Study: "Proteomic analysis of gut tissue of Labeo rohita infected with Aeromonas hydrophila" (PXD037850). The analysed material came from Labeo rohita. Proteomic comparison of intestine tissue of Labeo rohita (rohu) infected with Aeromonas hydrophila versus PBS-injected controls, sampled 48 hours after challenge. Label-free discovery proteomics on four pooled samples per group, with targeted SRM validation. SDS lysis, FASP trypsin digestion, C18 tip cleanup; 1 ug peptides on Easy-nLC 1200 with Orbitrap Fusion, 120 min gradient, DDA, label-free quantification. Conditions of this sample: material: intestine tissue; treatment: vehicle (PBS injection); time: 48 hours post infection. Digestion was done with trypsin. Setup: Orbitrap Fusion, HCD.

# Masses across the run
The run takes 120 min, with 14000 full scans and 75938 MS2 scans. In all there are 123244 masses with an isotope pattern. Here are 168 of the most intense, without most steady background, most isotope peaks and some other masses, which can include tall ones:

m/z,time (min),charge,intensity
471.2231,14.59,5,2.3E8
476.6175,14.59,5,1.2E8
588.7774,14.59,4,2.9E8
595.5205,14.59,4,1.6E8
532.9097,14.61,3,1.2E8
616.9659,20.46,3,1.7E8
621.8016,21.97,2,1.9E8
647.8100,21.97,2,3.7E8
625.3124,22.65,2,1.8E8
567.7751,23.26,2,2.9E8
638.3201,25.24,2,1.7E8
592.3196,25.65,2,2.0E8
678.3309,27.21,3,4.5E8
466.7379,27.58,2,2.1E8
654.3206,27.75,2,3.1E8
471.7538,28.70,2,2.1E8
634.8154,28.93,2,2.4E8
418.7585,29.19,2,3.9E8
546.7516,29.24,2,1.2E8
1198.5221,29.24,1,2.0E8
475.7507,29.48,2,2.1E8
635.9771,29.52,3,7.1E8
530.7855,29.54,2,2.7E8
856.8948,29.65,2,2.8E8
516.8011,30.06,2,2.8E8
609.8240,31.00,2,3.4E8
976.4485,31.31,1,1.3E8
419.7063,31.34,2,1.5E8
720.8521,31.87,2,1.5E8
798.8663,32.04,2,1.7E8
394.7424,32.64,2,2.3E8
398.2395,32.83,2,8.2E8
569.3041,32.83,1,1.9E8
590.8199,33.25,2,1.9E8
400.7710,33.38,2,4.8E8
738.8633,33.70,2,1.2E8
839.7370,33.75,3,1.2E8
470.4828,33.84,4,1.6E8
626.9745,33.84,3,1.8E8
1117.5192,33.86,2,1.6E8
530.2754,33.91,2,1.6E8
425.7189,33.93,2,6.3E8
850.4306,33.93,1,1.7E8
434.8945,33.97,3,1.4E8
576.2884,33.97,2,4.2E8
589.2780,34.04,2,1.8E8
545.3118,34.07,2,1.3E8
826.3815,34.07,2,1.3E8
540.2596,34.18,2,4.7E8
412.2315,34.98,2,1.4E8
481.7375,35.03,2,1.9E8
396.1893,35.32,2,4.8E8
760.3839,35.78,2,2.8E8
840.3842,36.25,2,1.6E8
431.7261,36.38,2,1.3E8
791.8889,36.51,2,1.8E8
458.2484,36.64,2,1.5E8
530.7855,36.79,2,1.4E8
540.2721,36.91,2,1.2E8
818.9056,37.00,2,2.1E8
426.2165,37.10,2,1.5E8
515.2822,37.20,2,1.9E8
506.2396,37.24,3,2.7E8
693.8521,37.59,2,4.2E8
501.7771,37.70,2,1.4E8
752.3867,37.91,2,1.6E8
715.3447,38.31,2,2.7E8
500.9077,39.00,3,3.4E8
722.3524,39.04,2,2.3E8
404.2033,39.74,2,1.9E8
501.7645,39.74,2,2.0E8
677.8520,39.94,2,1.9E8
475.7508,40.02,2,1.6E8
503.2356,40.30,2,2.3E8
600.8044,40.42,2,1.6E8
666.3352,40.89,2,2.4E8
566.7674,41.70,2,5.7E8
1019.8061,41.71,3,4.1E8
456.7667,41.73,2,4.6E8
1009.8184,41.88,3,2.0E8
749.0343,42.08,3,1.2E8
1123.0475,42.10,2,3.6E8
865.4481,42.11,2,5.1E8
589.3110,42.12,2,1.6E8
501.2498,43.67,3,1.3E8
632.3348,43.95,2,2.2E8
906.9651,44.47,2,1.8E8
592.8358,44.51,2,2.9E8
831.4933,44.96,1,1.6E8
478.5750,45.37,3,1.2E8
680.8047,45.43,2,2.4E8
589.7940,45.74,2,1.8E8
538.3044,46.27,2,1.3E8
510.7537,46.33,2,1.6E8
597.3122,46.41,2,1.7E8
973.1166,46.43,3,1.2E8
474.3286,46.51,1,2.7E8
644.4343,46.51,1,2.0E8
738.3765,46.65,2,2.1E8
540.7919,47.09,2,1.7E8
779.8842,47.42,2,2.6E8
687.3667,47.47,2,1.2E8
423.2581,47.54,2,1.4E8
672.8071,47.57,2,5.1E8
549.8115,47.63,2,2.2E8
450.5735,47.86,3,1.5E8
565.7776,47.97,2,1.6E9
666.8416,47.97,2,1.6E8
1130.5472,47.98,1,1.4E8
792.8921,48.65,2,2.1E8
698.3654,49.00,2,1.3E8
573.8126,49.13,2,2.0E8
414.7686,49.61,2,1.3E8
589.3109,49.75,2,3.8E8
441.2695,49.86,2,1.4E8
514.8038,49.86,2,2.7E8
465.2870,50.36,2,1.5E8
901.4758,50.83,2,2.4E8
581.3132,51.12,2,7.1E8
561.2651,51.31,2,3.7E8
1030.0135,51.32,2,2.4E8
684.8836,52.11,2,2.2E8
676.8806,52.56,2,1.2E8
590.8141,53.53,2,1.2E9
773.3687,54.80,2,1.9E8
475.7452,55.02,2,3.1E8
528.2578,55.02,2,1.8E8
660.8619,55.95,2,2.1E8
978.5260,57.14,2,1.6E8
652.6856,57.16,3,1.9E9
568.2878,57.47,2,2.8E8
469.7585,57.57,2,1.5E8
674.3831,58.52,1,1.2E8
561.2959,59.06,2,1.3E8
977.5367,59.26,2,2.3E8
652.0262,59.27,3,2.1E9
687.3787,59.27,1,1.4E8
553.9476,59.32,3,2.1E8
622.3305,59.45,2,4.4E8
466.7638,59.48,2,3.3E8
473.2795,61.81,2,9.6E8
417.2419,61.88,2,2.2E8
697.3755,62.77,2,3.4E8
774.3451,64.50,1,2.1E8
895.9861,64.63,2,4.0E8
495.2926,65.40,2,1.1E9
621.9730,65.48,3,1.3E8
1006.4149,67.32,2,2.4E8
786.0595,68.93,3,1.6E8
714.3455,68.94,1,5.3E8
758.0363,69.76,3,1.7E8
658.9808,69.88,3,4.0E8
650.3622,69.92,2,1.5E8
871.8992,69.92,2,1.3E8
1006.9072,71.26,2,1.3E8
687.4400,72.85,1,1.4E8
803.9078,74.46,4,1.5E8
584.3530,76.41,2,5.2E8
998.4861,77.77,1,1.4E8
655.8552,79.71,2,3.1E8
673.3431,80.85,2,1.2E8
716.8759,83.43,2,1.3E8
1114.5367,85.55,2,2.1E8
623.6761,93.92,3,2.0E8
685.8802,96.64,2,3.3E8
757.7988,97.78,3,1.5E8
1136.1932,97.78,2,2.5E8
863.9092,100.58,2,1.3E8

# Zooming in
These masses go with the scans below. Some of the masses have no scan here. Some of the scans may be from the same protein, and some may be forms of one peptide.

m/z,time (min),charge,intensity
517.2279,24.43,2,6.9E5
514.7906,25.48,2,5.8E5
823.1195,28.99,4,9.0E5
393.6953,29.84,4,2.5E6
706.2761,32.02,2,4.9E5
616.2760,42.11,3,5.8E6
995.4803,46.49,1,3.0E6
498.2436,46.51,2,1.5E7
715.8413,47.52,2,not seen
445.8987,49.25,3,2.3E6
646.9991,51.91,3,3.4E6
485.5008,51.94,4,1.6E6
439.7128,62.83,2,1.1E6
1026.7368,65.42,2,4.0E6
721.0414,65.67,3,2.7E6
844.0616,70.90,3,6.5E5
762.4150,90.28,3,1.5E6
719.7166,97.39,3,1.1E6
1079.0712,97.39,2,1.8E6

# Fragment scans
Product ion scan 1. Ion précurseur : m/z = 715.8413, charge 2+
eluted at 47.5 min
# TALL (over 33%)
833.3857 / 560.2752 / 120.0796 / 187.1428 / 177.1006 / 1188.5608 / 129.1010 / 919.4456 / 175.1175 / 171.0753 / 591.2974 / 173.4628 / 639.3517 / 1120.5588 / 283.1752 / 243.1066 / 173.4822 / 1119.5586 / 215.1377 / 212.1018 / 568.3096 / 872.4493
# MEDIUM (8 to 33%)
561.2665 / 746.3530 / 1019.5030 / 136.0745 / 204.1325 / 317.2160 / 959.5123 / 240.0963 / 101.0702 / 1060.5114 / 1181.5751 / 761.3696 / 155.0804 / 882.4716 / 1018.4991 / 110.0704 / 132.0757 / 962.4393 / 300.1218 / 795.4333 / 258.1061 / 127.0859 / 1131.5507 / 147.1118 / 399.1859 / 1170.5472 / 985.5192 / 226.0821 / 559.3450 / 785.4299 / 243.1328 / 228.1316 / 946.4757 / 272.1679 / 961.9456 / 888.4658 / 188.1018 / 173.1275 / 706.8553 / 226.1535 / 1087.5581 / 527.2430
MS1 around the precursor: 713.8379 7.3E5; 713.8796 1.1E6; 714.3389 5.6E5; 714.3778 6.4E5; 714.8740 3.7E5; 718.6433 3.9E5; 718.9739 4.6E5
Peptide call: NQGANISWPSSNR, firm
Protein: CYRIA/CYRIB Rac1 binding domain-containing protein (H4Q32_012237, A0ABQ8MLE0)
Matched peaks: y1 (175.1175), y5 (560.2752), y6 (746.3530), y7 (833.3857), y8 (946.4757), y9 (1060.5114), y10 (1131.5507), y11 (1188.5608), b2 (243.1066), y11-18 (1170.5472), b2-17 (226.0821), immonium Q (101.0702)

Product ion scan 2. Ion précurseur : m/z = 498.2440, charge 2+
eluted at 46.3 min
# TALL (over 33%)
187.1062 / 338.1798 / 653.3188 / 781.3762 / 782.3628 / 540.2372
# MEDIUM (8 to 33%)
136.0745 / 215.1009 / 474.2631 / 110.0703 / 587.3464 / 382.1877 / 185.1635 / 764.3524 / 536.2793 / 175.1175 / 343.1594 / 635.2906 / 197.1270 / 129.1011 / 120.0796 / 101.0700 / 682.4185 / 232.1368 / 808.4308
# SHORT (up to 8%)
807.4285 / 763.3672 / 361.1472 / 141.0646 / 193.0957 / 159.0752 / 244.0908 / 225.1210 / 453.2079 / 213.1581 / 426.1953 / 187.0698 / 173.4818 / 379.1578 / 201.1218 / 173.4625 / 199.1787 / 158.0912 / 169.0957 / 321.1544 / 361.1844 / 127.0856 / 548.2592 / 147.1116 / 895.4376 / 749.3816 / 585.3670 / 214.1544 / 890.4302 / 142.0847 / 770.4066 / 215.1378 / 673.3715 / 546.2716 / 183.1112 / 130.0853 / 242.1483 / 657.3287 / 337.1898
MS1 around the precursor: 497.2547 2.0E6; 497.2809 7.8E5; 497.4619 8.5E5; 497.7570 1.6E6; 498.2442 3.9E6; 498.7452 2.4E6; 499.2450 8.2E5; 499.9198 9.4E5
Peptide call: DVQLSDYR, firm
Protein: Peroxiredoxin-2 (NKEF-B, A0A498LM50)
Matched peaks: y1 (175.1175), y2 (338.1798), y3 (453.2079), y4 (540.2372), y5 (653.3188), y6 (781.3762), b2 (215.1009), b3 (343.1594), y1-17 (158.0912), y2-17 (321.1544), y6-18 (763.3672), y6-17 (764.3524), y6-18(2+) (382.1877), a2 (187.1062), int(LS-18) (183.1112), int(LS) (201.1218), int(QL-28) (214.1544), int(QL) (242.1483), immonium Q (101.0700), immonium Y (136.0745)
Probable co-eluting peptide: ADGYILEGR [z=2] - b2 (187.0698), y2 (232.1368), b3 (244.0908), y4 (474.2631), y5 (587.3464), y7 (807.4285)

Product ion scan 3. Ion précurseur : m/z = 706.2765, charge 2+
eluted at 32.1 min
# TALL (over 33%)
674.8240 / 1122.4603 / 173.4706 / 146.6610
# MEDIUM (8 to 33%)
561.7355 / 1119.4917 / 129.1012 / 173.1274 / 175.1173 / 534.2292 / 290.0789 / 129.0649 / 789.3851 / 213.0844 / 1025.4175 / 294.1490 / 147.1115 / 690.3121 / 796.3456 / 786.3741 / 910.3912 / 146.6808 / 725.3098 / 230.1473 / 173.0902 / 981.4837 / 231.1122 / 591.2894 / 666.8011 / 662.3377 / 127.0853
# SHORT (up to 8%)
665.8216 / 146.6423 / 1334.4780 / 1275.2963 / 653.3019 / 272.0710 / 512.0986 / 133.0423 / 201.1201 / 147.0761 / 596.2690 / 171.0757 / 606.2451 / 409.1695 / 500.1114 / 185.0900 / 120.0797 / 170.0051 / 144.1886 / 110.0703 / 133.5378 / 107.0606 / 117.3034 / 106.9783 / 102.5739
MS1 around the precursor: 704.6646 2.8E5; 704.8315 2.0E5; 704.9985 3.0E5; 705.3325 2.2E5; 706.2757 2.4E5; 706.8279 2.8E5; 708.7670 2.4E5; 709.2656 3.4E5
Peptide call: EC[+57.0215]PDNAEEYER, firm
Protein: CYRIA/CYRIB Rac1 binding domain-containing protein (H4Q32_012237, A0ABQ8MLE0)
Matched peaks: y1 (175.1173), y4 (596.2690), y5 (725.3098), y6 (796.3456), y7 (910.3912), y8 (1025.4175), y9 (1122.4603), y9(2+) (561.7355), b2 (290.0789), b2-18 (272.0710), immonium C(cam) (133.0423)

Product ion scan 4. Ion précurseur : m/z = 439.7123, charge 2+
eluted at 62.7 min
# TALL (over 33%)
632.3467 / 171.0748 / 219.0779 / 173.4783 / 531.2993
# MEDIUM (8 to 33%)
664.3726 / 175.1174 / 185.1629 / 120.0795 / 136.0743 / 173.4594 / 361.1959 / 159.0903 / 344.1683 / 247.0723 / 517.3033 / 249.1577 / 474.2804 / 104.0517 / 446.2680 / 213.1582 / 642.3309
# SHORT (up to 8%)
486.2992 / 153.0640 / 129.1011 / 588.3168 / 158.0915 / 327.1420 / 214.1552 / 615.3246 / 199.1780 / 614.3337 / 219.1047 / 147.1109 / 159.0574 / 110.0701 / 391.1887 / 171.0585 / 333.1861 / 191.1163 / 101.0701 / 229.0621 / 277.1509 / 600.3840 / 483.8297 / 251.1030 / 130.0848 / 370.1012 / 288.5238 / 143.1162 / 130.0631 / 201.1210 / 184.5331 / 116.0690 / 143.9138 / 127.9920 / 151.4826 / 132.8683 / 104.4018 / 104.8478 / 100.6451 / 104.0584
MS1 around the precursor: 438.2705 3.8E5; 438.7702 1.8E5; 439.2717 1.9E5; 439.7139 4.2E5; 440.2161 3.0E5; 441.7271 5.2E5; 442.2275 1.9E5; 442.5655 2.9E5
Peptide call: DMTGIWR, good
Protein: Chloride intracellular channel protein (H4Q32_011062, A0ABQ8LWK2)
Matched peaks: y1 (175.1174), y2 (361.1959), y3 (474.2804), y4 (531.2993), y5 (632.3467), b2 (247.0723), y1-17 (158.0915), y2-17 (344.1683), y5-18 (614.3337), y5-17 (615.3246), b2-18 (229.0621), a2 (219.0779), immonium M (104.0517), immonium W (159.0903)
Probable co-eluting peptide: VLFALTGR [z=2] - b2 (213.1582), y3 (333.1861), y4 (446.2680), y5 (517.3033), y6 (664.3726)

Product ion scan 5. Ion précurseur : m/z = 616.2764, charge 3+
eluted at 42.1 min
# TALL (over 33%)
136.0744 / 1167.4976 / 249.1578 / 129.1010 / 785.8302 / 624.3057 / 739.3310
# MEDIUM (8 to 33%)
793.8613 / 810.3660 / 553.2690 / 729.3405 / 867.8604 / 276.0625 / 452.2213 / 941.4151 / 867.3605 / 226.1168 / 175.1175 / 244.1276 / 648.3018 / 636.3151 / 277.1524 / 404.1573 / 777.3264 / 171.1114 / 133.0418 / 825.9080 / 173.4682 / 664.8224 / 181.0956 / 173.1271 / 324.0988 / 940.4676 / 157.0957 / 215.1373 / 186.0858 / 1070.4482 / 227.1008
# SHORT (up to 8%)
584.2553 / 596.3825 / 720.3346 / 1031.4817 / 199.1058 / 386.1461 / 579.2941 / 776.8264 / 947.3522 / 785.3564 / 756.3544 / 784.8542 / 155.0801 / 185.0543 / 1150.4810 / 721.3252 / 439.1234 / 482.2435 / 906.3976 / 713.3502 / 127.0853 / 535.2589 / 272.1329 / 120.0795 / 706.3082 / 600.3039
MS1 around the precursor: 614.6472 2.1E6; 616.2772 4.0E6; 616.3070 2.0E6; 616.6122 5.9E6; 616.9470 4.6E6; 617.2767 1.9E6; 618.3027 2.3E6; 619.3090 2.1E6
Peptide call: LYC[+57.0215]DKPEMADATYNR, firm
Protein: Dehydrogenase/reductase SDR family member 11 (ROHU_034223, A0A498L6M0)
Matched peaks: y1 (175.1175), y3 (452.2213), y4 (553.2690), y5 (624.3057), y6 (739.3310), y7 (810.3660), y8 (941.4151), y9 (1070.4482), y10 (1167.4976), y10(2+) (584.2553), y11(2+) (648.3018), y13(2+) (785.8302), y14(2+) (867.3605), b2 (277.1524), b7 (906.3976), y2-17 (272.1329), y4-18 (535.2589), y6-18 (721.3252), y10-17 (1150.4810), y13-18(2+) (776.8264), a2 (249.1578), int(PE-28) (199.1058), int(PE) (227.1008), int(DK) (244.1276), int(C[+57.0215]D) (276.0625), int(YC[+57.0215]) (324.0988), int(C[+57.0215]DK) (404.1573), int(YC[+57.0215]D) (439.1234), immonium C(cam) (133.0418), immonium Y (136.0744), y13-18(2+) iso1 (777.3264), y14(2+) iso1 (867.8604)

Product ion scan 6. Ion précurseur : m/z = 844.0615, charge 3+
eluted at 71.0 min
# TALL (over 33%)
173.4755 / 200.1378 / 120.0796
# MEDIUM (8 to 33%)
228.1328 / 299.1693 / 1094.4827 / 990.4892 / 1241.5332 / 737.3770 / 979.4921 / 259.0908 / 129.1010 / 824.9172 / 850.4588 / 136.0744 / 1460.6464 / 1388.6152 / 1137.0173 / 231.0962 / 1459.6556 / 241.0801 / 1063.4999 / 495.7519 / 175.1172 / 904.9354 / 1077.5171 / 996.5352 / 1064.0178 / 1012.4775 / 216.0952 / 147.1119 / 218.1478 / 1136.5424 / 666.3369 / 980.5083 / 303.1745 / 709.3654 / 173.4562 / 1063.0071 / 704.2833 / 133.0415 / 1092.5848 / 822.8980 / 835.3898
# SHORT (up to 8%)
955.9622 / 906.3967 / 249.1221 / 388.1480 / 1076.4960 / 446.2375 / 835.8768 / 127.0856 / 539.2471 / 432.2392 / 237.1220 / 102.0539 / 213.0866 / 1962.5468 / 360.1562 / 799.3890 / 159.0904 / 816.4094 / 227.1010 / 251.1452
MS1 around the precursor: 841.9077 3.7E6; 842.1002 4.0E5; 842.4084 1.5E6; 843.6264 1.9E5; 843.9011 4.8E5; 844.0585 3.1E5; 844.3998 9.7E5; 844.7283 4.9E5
Peptide call: EEFTNTC[+57.0215]PSDKEIEIAYADVAK, firm
Protein: Chloride intracellular channel protein (H4Q32_011062, A0ABQ8LWK2)
Matched peaks: y1 (147.1119), y2 (218.1478), y4 (432.2392), y6 (666.3369), y7 (737.3770), y8 (850.4588), y9 (979.4921), y10 (1092.5848), y15(2+) (824.9172), y16(2+) (904.9354), y18(2+) (1012.4775), y19(2+) (1063.0071), y20(2+) (1136.5424), b2 (259.0908), y1-18 (129.1010), y2-18 (200.1378), y15-17(2+) (816.4094), b2-18 (241.0801), b3-18 (388.1480), b6-18 (704.2833), a1 (102.0539), a2 (231.0962), immonium F (120.0796), immonium C(cam) (133.0415), immonium Y (136.0744), y19(2+) iso1 (1063.4999)
Probable co-eluting peptide: NIAFFSTNC[+57.0215]VEGTAR [z=2] - y1 (175.1172), b2 (228.1328), b3 (299.1693), b4 (446.2375), y8 (906.3967), y10 (1094.4827), y12 (1388.6152), y13 (1459.6556)

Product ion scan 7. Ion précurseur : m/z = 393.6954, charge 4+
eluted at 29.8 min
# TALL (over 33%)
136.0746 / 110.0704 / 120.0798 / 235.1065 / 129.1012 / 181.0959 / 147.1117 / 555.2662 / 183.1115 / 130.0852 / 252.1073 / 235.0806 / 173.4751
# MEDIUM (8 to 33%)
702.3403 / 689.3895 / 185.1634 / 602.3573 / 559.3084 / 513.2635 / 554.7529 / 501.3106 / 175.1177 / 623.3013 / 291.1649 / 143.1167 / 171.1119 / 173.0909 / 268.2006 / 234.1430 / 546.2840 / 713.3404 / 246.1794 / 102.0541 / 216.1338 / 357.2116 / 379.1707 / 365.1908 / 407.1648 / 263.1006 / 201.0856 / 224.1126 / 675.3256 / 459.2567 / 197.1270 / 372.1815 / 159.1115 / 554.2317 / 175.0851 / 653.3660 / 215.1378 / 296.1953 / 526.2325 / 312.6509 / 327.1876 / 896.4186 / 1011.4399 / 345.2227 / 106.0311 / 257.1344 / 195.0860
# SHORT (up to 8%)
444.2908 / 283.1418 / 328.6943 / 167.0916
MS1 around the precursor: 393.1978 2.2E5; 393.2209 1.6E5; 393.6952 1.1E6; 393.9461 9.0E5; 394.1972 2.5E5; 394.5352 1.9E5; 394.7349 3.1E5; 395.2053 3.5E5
Peptide call: VINHPDGHFYTGSK, firm
Protein: Dehydrogenase/reductase SDR family member 11 (ROHU_034223, A0A498L6M0)
Matched peaks: y1 (147.1117), y2 (234.1430), y3 (291.1649), y6 (702.3403), y8 (896.4186), y9 (1011.4399), y10(2+) (554.7529), y1-18 (129.1012), y1-17 (130.0852), y2-18 (216.1338), a2 (185.1634), int(INH) (365.1908), int(HPDG) (407.1648), int(PDGHF) (554.2317), immonium H (110.0704), immonium F (120.0798), immonium Y (136.0746)

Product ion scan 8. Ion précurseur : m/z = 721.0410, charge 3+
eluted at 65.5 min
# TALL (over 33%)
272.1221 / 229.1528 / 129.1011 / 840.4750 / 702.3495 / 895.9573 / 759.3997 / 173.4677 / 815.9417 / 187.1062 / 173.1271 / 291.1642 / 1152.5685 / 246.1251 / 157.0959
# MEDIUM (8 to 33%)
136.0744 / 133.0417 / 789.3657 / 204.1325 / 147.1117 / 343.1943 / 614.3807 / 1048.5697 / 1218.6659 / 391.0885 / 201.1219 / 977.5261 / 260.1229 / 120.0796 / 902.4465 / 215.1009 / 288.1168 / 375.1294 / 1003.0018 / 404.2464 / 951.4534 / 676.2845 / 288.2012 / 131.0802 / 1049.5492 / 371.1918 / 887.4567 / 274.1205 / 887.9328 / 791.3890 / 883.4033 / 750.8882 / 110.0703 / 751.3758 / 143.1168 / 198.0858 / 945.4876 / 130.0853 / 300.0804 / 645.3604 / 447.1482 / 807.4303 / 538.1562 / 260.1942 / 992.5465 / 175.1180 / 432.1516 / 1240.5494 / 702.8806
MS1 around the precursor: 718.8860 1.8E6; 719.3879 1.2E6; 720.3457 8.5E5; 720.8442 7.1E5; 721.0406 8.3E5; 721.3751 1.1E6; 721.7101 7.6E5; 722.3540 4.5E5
Peptide call: GVDVC[+57.0215]INNAGLAHPEPLLSGK, firm
Protein: Dehydrogenase/reductase SDR family member 11 (ROHU_034223, A0A498L6M0)
Matched peaks: y1 (147.1117), y2 (204.1325), y3 (291.1642), y4 (404.2464), y6 (614.3807), y8 (840.4750), y9 (977.5261), y10 (1048.5697), y12 (1218.6659), y13(2+) (645.3604), y15(2+) (759.3997), y16(2+) (815.9417), y17(2+) (895.9573), y18(2+) (945.4876), y19(2+) (1003.0018), b2 (157.0959), b3 (272.1221), b4 (371.1918), y1-17 (130.0853), y2-17 (187.1062), y15-17(2+) (750.8882), y16-17(2+) (807.4303), a2 (129.1011), a4 (343.1943), int(LS-28) (173.1271), int(LS) (201.1219), int(VD) (215.1009), int(C[+57.0215]I-28) (246.1251), int(C[+57.0215]I) (274.1205), int(DVC[+57.0215]) (375.1294), immonium H (110.0703), immonium C(cam) (133.0417)

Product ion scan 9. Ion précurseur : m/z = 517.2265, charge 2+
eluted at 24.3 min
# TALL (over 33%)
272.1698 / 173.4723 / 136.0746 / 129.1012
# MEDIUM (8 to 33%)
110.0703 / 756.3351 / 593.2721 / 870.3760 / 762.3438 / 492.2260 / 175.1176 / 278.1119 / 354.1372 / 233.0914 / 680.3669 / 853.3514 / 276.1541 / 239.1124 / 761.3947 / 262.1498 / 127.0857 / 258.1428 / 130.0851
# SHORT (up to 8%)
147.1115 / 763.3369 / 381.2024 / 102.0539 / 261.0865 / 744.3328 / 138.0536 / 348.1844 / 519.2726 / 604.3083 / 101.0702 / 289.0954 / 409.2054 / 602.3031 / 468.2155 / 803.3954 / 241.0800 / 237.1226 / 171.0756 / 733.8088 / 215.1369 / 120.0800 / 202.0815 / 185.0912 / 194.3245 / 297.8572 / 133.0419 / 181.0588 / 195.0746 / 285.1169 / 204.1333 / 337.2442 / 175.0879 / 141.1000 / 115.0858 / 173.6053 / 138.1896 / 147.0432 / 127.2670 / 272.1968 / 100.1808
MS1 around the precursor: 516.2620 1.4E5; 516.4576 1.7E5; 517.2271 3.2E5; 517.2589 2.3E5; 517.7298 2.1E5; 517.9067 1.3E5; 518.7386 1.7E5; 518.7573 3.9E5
Peptide call: YNYTSEEK, firm
Protein: CYRIA/CYRIB Rac1 binding domain-containing protein (H4Q32_012237, A0ABQ8MLE0)
Matched peaks: y1 (147.1115), y2 (276.1541), y4 (492.2260), y5 (593.2721), y6 (756.3351), y7 (870.3760), b2 (278.1119), y1-18 (129.1012), y1-17 (130.0851), y2-18 (258.1428), y7-17 (853.3514), b2-17 (261.0865), immonium E (102.0539), immonium Y (136.0746)

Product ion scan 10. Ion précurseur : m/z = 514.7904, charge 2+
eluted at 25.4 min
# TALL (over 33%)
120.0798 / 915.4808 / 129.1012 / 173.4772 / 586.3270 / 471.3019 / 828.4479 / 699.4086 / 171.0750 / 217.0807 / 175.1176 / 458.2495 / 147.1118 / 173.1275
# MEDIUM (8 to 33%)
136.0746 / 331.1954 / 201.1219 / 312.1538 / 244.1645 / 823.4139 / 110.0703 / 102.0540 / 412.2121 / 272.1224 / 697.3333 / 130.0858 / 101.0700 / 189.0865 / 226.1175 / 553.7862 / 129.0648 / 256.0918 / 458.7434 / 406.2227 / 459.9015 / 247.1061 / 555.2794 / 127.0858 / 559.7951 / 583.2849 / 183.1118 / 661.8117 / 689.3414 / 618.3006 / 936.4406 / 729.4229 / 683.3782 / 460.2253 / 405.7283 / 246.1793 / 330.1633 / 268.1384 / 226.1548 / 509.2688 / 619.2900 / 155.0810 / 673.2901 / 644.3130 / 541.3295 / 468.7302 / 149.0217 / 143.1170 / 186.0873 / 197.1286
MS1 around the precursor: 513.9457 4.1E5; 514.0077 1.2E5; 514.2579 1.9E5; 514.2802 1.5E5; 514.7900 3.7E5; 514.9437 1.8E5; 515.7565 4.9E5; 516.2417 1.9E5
Peptide call: ISEIDARPK, firm
Protein: Calphotin-like isoform X1 (ROHU_005577, A0A498NBY8)
Matched peaks: y1 (147.1118), y2 (244.1645), y4 (471.3019), y5 (586.3270), y6 (699.4086), y7 (828.4479), y8 (915.4808), y8(2+) (458.2495), b2 (201.1219), b3 (330.1633), y1-18 (129.1012), y1-17 (130.0858), y2-18 (226.1548), y7-18(2+) (405.7283), b2-18 (183.1118), b3-18 (312.1538), a2 (173.1275), immonium E (102.0540)

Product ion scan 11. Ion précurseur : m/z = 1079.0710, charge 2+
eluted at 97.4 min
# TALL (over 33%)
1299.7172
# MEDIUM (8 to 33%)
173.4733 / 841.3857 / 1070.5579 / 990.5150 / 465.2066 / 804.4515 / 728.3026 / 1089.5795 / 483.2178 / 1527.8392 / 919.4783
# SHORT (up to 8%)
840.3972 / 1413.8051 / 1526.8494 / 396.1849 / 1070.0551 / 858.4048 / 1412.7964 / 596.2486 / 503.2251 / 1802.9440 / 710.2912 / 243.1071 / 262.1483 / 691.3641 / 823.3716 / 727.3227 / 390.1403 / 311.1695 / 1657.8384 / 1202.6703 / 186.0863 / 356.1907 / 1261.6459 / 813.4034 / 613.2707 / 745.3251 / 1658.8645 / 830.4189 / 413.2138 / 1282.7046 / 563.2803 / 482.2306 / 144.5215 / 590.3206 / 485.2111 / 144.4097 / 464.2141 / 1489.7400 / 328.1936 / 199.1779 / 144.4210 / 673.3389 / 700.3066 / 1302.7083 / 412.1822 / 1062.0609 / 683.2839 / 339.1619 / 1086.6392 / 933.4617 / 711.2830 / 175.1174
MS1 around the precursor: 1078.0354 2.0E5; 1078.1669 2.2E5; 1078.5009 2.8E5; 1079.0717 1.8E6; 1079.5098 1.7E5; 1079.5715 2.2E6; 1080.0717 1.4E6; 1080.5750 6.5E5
Peptide call: QGGLGSMNIPLVADLTQSISR, firm
Protein: Peroxiredoxin-2 (NKEF-B, A0A498LM50)
Matched peaks: y1 (175.1174), y2 (262.1483), y5 (590.3206), y6 (691.3641), y7 (804.4515), y8 (919.4783), y9 (990.5150), y10 (1089.5795), y11 (1202.6703), y12 (1299.7172), y13 (1412.7964), y14 (1526.8494), b2 (186.0863), b3 (243.1071), b4 (356.1907), b5 (413.2138), b8 (745.3251), b9 (858.4048), y12-17 (1282.7046), b4-17 (339.1619), b5-17 (396.1849), b6-18 (482.2306), b6-17 (483.2178), b7-18 (613.2707), b8-18 (727.3227), b8-17 (728.3026), b9-18 (840.3972), b9-17 (841.3857), a4 (328.1936), a9 (830.4189), p-18(2+) (1070.0551), p-17(2+) (1070.5579), int(GSMN) (390.1403), y13 iso1 (1413.8051)
Probable co-eluting peptide: VIQGDGVDINTLQEIVEGMK [z=2] - y4 (464.2141), y5 (563.2803), y8 (933.4617), y13 (1489.7400)

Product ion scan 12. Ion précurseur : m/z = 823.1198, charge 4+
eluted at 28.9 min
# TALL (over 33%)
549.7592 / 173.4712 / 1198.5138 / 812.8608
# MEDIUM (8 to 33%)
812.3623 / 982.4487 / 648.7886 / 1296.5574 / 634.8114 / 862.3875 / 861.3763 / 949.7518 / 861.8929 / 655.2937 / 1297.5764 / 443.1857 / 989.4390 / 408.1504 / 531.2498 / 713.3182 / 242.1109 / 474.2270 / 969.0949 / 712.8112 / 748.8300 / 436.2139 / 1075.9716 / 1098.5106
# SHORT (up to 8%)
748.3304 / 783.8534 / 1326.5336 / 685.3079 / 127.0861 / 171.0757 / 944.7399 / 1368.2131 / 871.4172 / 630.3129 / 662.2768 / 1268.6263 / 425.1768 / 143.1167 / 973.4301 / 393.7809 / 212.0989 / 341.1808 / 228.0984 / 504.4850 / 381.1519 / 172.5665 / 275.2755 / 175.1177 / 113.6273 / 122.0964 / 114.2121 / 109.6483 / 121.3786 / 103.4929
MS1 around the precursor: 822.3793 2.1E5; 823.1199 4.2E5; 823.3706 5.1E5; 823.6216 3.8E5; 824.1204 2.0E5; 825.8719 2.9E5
Peptide call: no peptide assigned

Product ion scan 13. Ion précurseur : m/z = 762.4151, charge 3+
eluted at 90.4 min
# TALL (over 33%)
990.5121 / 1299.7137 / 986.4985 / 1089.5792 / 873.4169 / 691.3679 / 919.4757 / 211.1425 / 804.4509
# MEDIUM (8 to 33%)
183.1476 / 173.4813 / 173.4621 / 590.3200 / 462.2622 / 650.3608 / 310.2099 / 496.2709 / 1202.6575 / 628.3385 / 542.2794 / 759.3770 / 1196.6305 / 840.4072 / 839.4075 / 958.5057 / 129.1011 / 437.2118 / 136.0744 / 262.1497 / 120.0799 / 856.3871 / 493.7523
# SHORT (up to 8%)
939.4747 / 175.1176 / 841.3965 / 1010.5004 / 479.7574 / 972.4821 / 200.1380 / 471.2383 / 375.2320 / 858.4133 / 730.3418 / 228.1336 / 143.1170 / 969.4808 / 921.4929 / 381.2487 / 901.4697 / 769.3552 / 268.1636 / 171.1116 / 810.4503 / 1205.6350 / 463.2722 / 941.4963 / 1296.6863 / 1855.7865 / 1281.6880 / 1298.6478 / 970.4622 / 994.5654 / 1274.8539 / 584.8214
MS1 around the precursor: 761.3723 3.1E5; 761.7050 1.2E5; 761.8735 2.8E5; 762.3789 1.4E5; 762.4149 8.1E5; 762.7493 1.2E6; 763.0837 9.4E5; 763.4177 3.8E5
Compared with scan 11, this peptide measures about 128.10 Da heavier. The peaks in common include that scan's y5, y6, y7, y8, y9, y10, y11 and y12. Shifted by that mass: scan 11's b8 to 873.4169 (b9 here), b9 to 986.4985 (b10 here).
Peptide call: KQGGLGSMNIPLVADLTQSISR, firm
Protein: Peroxiredoxin-2 (NKEF-B, A0A498LM50)
Matched peaks: y1 (175.1176), y2 (262.1497), y3 (375.2320), y4 (462.2622), y5 (590.3200), y6 (691.3679), y7 (804.4509), y8 (919.4757), y9 (990.5121), y10 (1089.5792), y11 (1202.6575), y12 (1299.7137), y12(2+) (650.3608), y17(2+) (901.4697), b7 (628.3385), b8 (759.3770), b9 (873.4169), b9(2+) (437.2118), b10 (986.4985), b10(2+) (493.7523), b11(2+) (542.2794), b12 (1196.6305), b2-18(2+) (120.0799), b9-17 (856.3871), b10-17 (969.4808), a10 (958.5057), int(GL-28) (143.1170), int(GL) (171.1116), int(IP-28) (183.1476), int(NI-28) (200.1380), int(IP) (211.1425), int(NI) (228.1336), int(PLV) (310.2099), int(PLVA) (381.2487), int(PLVAD) (496.2709)

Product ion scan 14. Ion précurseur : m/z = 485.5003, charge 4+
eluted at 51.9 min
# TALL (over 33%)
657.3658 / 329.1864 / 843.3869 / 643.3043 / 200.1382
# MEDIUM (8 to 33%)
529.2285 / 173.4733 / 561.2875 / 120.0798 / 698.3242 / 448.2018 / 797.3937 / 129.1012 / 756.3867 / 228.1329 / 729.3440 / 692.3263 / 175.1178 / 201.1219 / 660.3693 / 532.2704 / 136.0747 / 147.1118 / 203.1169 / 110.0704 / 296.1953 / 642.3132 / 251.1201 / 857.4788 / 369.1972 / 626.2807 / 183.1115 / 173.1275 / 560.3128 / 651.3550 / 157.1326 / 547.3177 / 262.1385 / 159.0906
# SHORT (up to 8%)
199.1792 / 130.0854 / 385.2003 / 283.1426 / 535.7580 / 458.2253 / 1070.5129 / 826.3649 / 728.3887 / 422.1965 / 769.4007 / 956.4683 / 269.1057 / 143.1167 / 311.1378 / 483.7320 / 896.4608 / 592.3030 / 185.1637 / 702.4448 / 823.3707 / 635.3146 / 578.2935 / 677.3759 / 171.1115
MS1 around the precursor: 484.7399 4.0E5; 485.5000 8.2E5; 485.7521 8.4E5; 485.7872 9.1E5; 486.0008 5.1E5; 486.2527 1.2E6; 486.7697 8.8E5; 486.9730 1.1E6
Peptide call: KVDDGQIININSIC[+57.0215]GHR, firm
Protein: Dehydrogenase/reductase SDR family member 11 (ROHU_034223, A0A498L6M0)
Matched peaks: y1 (175.1178), y3 (369.1972), y4 (529.2285), y5 (642.3132), y6 (729.3440), y7 (843.3869), y7(2+) (422.1965), y8 (956.4683), y9 (1070.5129), y9(2+) (535.7580), y10(2+) (592.3030), b4 (458.2253), b6 (643.3043), b7 (756.3867), y7-17 (826.3649), b6-17 (626.2807), a7 (728.3887), immonium H (110.0704)

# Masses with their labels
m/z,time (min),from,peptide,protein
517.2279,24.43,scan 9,YNYTSEEK,CYRIA/CYRIB Rac1 binding domain-containing protein (A0ABQ8MLE0)
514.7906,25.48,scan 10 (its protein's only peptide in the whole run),ISEIDARPK,Calphotin-like isoform X1 (A0A498NBY8) (rests on one peptide)
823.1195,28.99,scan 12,unknown,-
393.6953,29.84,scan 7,VINHPDGHFYTGSK,Dehydrogenase/reductase SDR family member 11 (A0A498L6M0)
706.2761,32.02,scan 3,EC[+57.0215]PDNAEEYER,CYRIA/CYRIB Rac1 binding domain-containing protein (A0ABQ8MLE0)
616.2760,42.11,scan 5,LYC[+57.0215]DKPEMADATYNR,Dehydrogenase/reductase SDR family member 11 (A0A498L6M0)
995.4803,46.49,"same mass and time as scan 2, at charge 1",DVQLSDYR,NKEF-B
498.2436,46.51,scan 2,DVQLSDYR,NKEF-B
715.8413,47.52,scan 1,NQGANISWPSSNR,CYRIA/CYRIB Rac1 binding domain-containing protein (A0ABQ8MLE0)
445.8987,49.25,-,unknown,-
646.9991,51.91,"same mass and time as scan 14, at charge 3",KVDDGQIININSIC[+57.0215]GHR,Dehydrogenase/reductase SDR family member 11 (A0A498L6M0)
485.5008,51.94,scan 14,KVDDGQIININSIC[+57.0215]GHR,Dehydrogenase/reductase SDR family member 11 (A0A498L6M0)
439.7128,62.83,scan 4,DMTGIWR,Chloride intracellular channel protein (A0ABQ8LWK2)
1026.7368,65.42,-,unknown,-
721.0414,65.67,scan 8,GVDVC[+57.0215]INNAGLAHPEPLLSGK,Dehydrogenase/reductase SDR family member 11 (A0A498L6M0)
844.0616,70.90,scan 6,EEFTNTC[+57.0215]PSDKEIEIAYADVAK,Chloride intracellular channel protein (A0ABQ8LWK2)
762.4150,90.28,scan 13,KQGGLGSMNIPLVADLTQSISR,NKEF-B
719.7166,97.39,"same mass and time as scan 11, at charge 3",QGGLGSMNIPLVADLTQSISR,NKEF-B
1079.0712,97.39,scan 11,QGGLGSMNIPLVADLTQSISR,NKEF-B

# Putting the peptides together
- Scans 1, 3 and 9: 3 peptides of CYRIA/CYRIB Rac1 binding domain-containing protein (H4Q32_012237, A0ABQ8MLE0). These scans cover residues 427-437, 441-448 and 755-767 of its 921 residues.
- Scans 2, 11 and 13: 3 peptides of Peroxiredoxin-2 (NKEF-B, A0A498LM50). These scans cover residues 27-34 and 92-113 of its 197 residues.
- Scans 4 and 6: 2 peptides of Chloride intracellular channel protein (H4Q32_011062, A0ABQ8LWK2). These scans cover residues 243-249 and 258-279 of its 283 residues.
- Scans 5, 7, 8 and 14: 4 peptides of Dehydrogenase/reductase SDR family member 11 (ROHU_034223, A0A498L6M0). These scans cover residues 85-105, 135-165 and 204-218 of its 233 residues.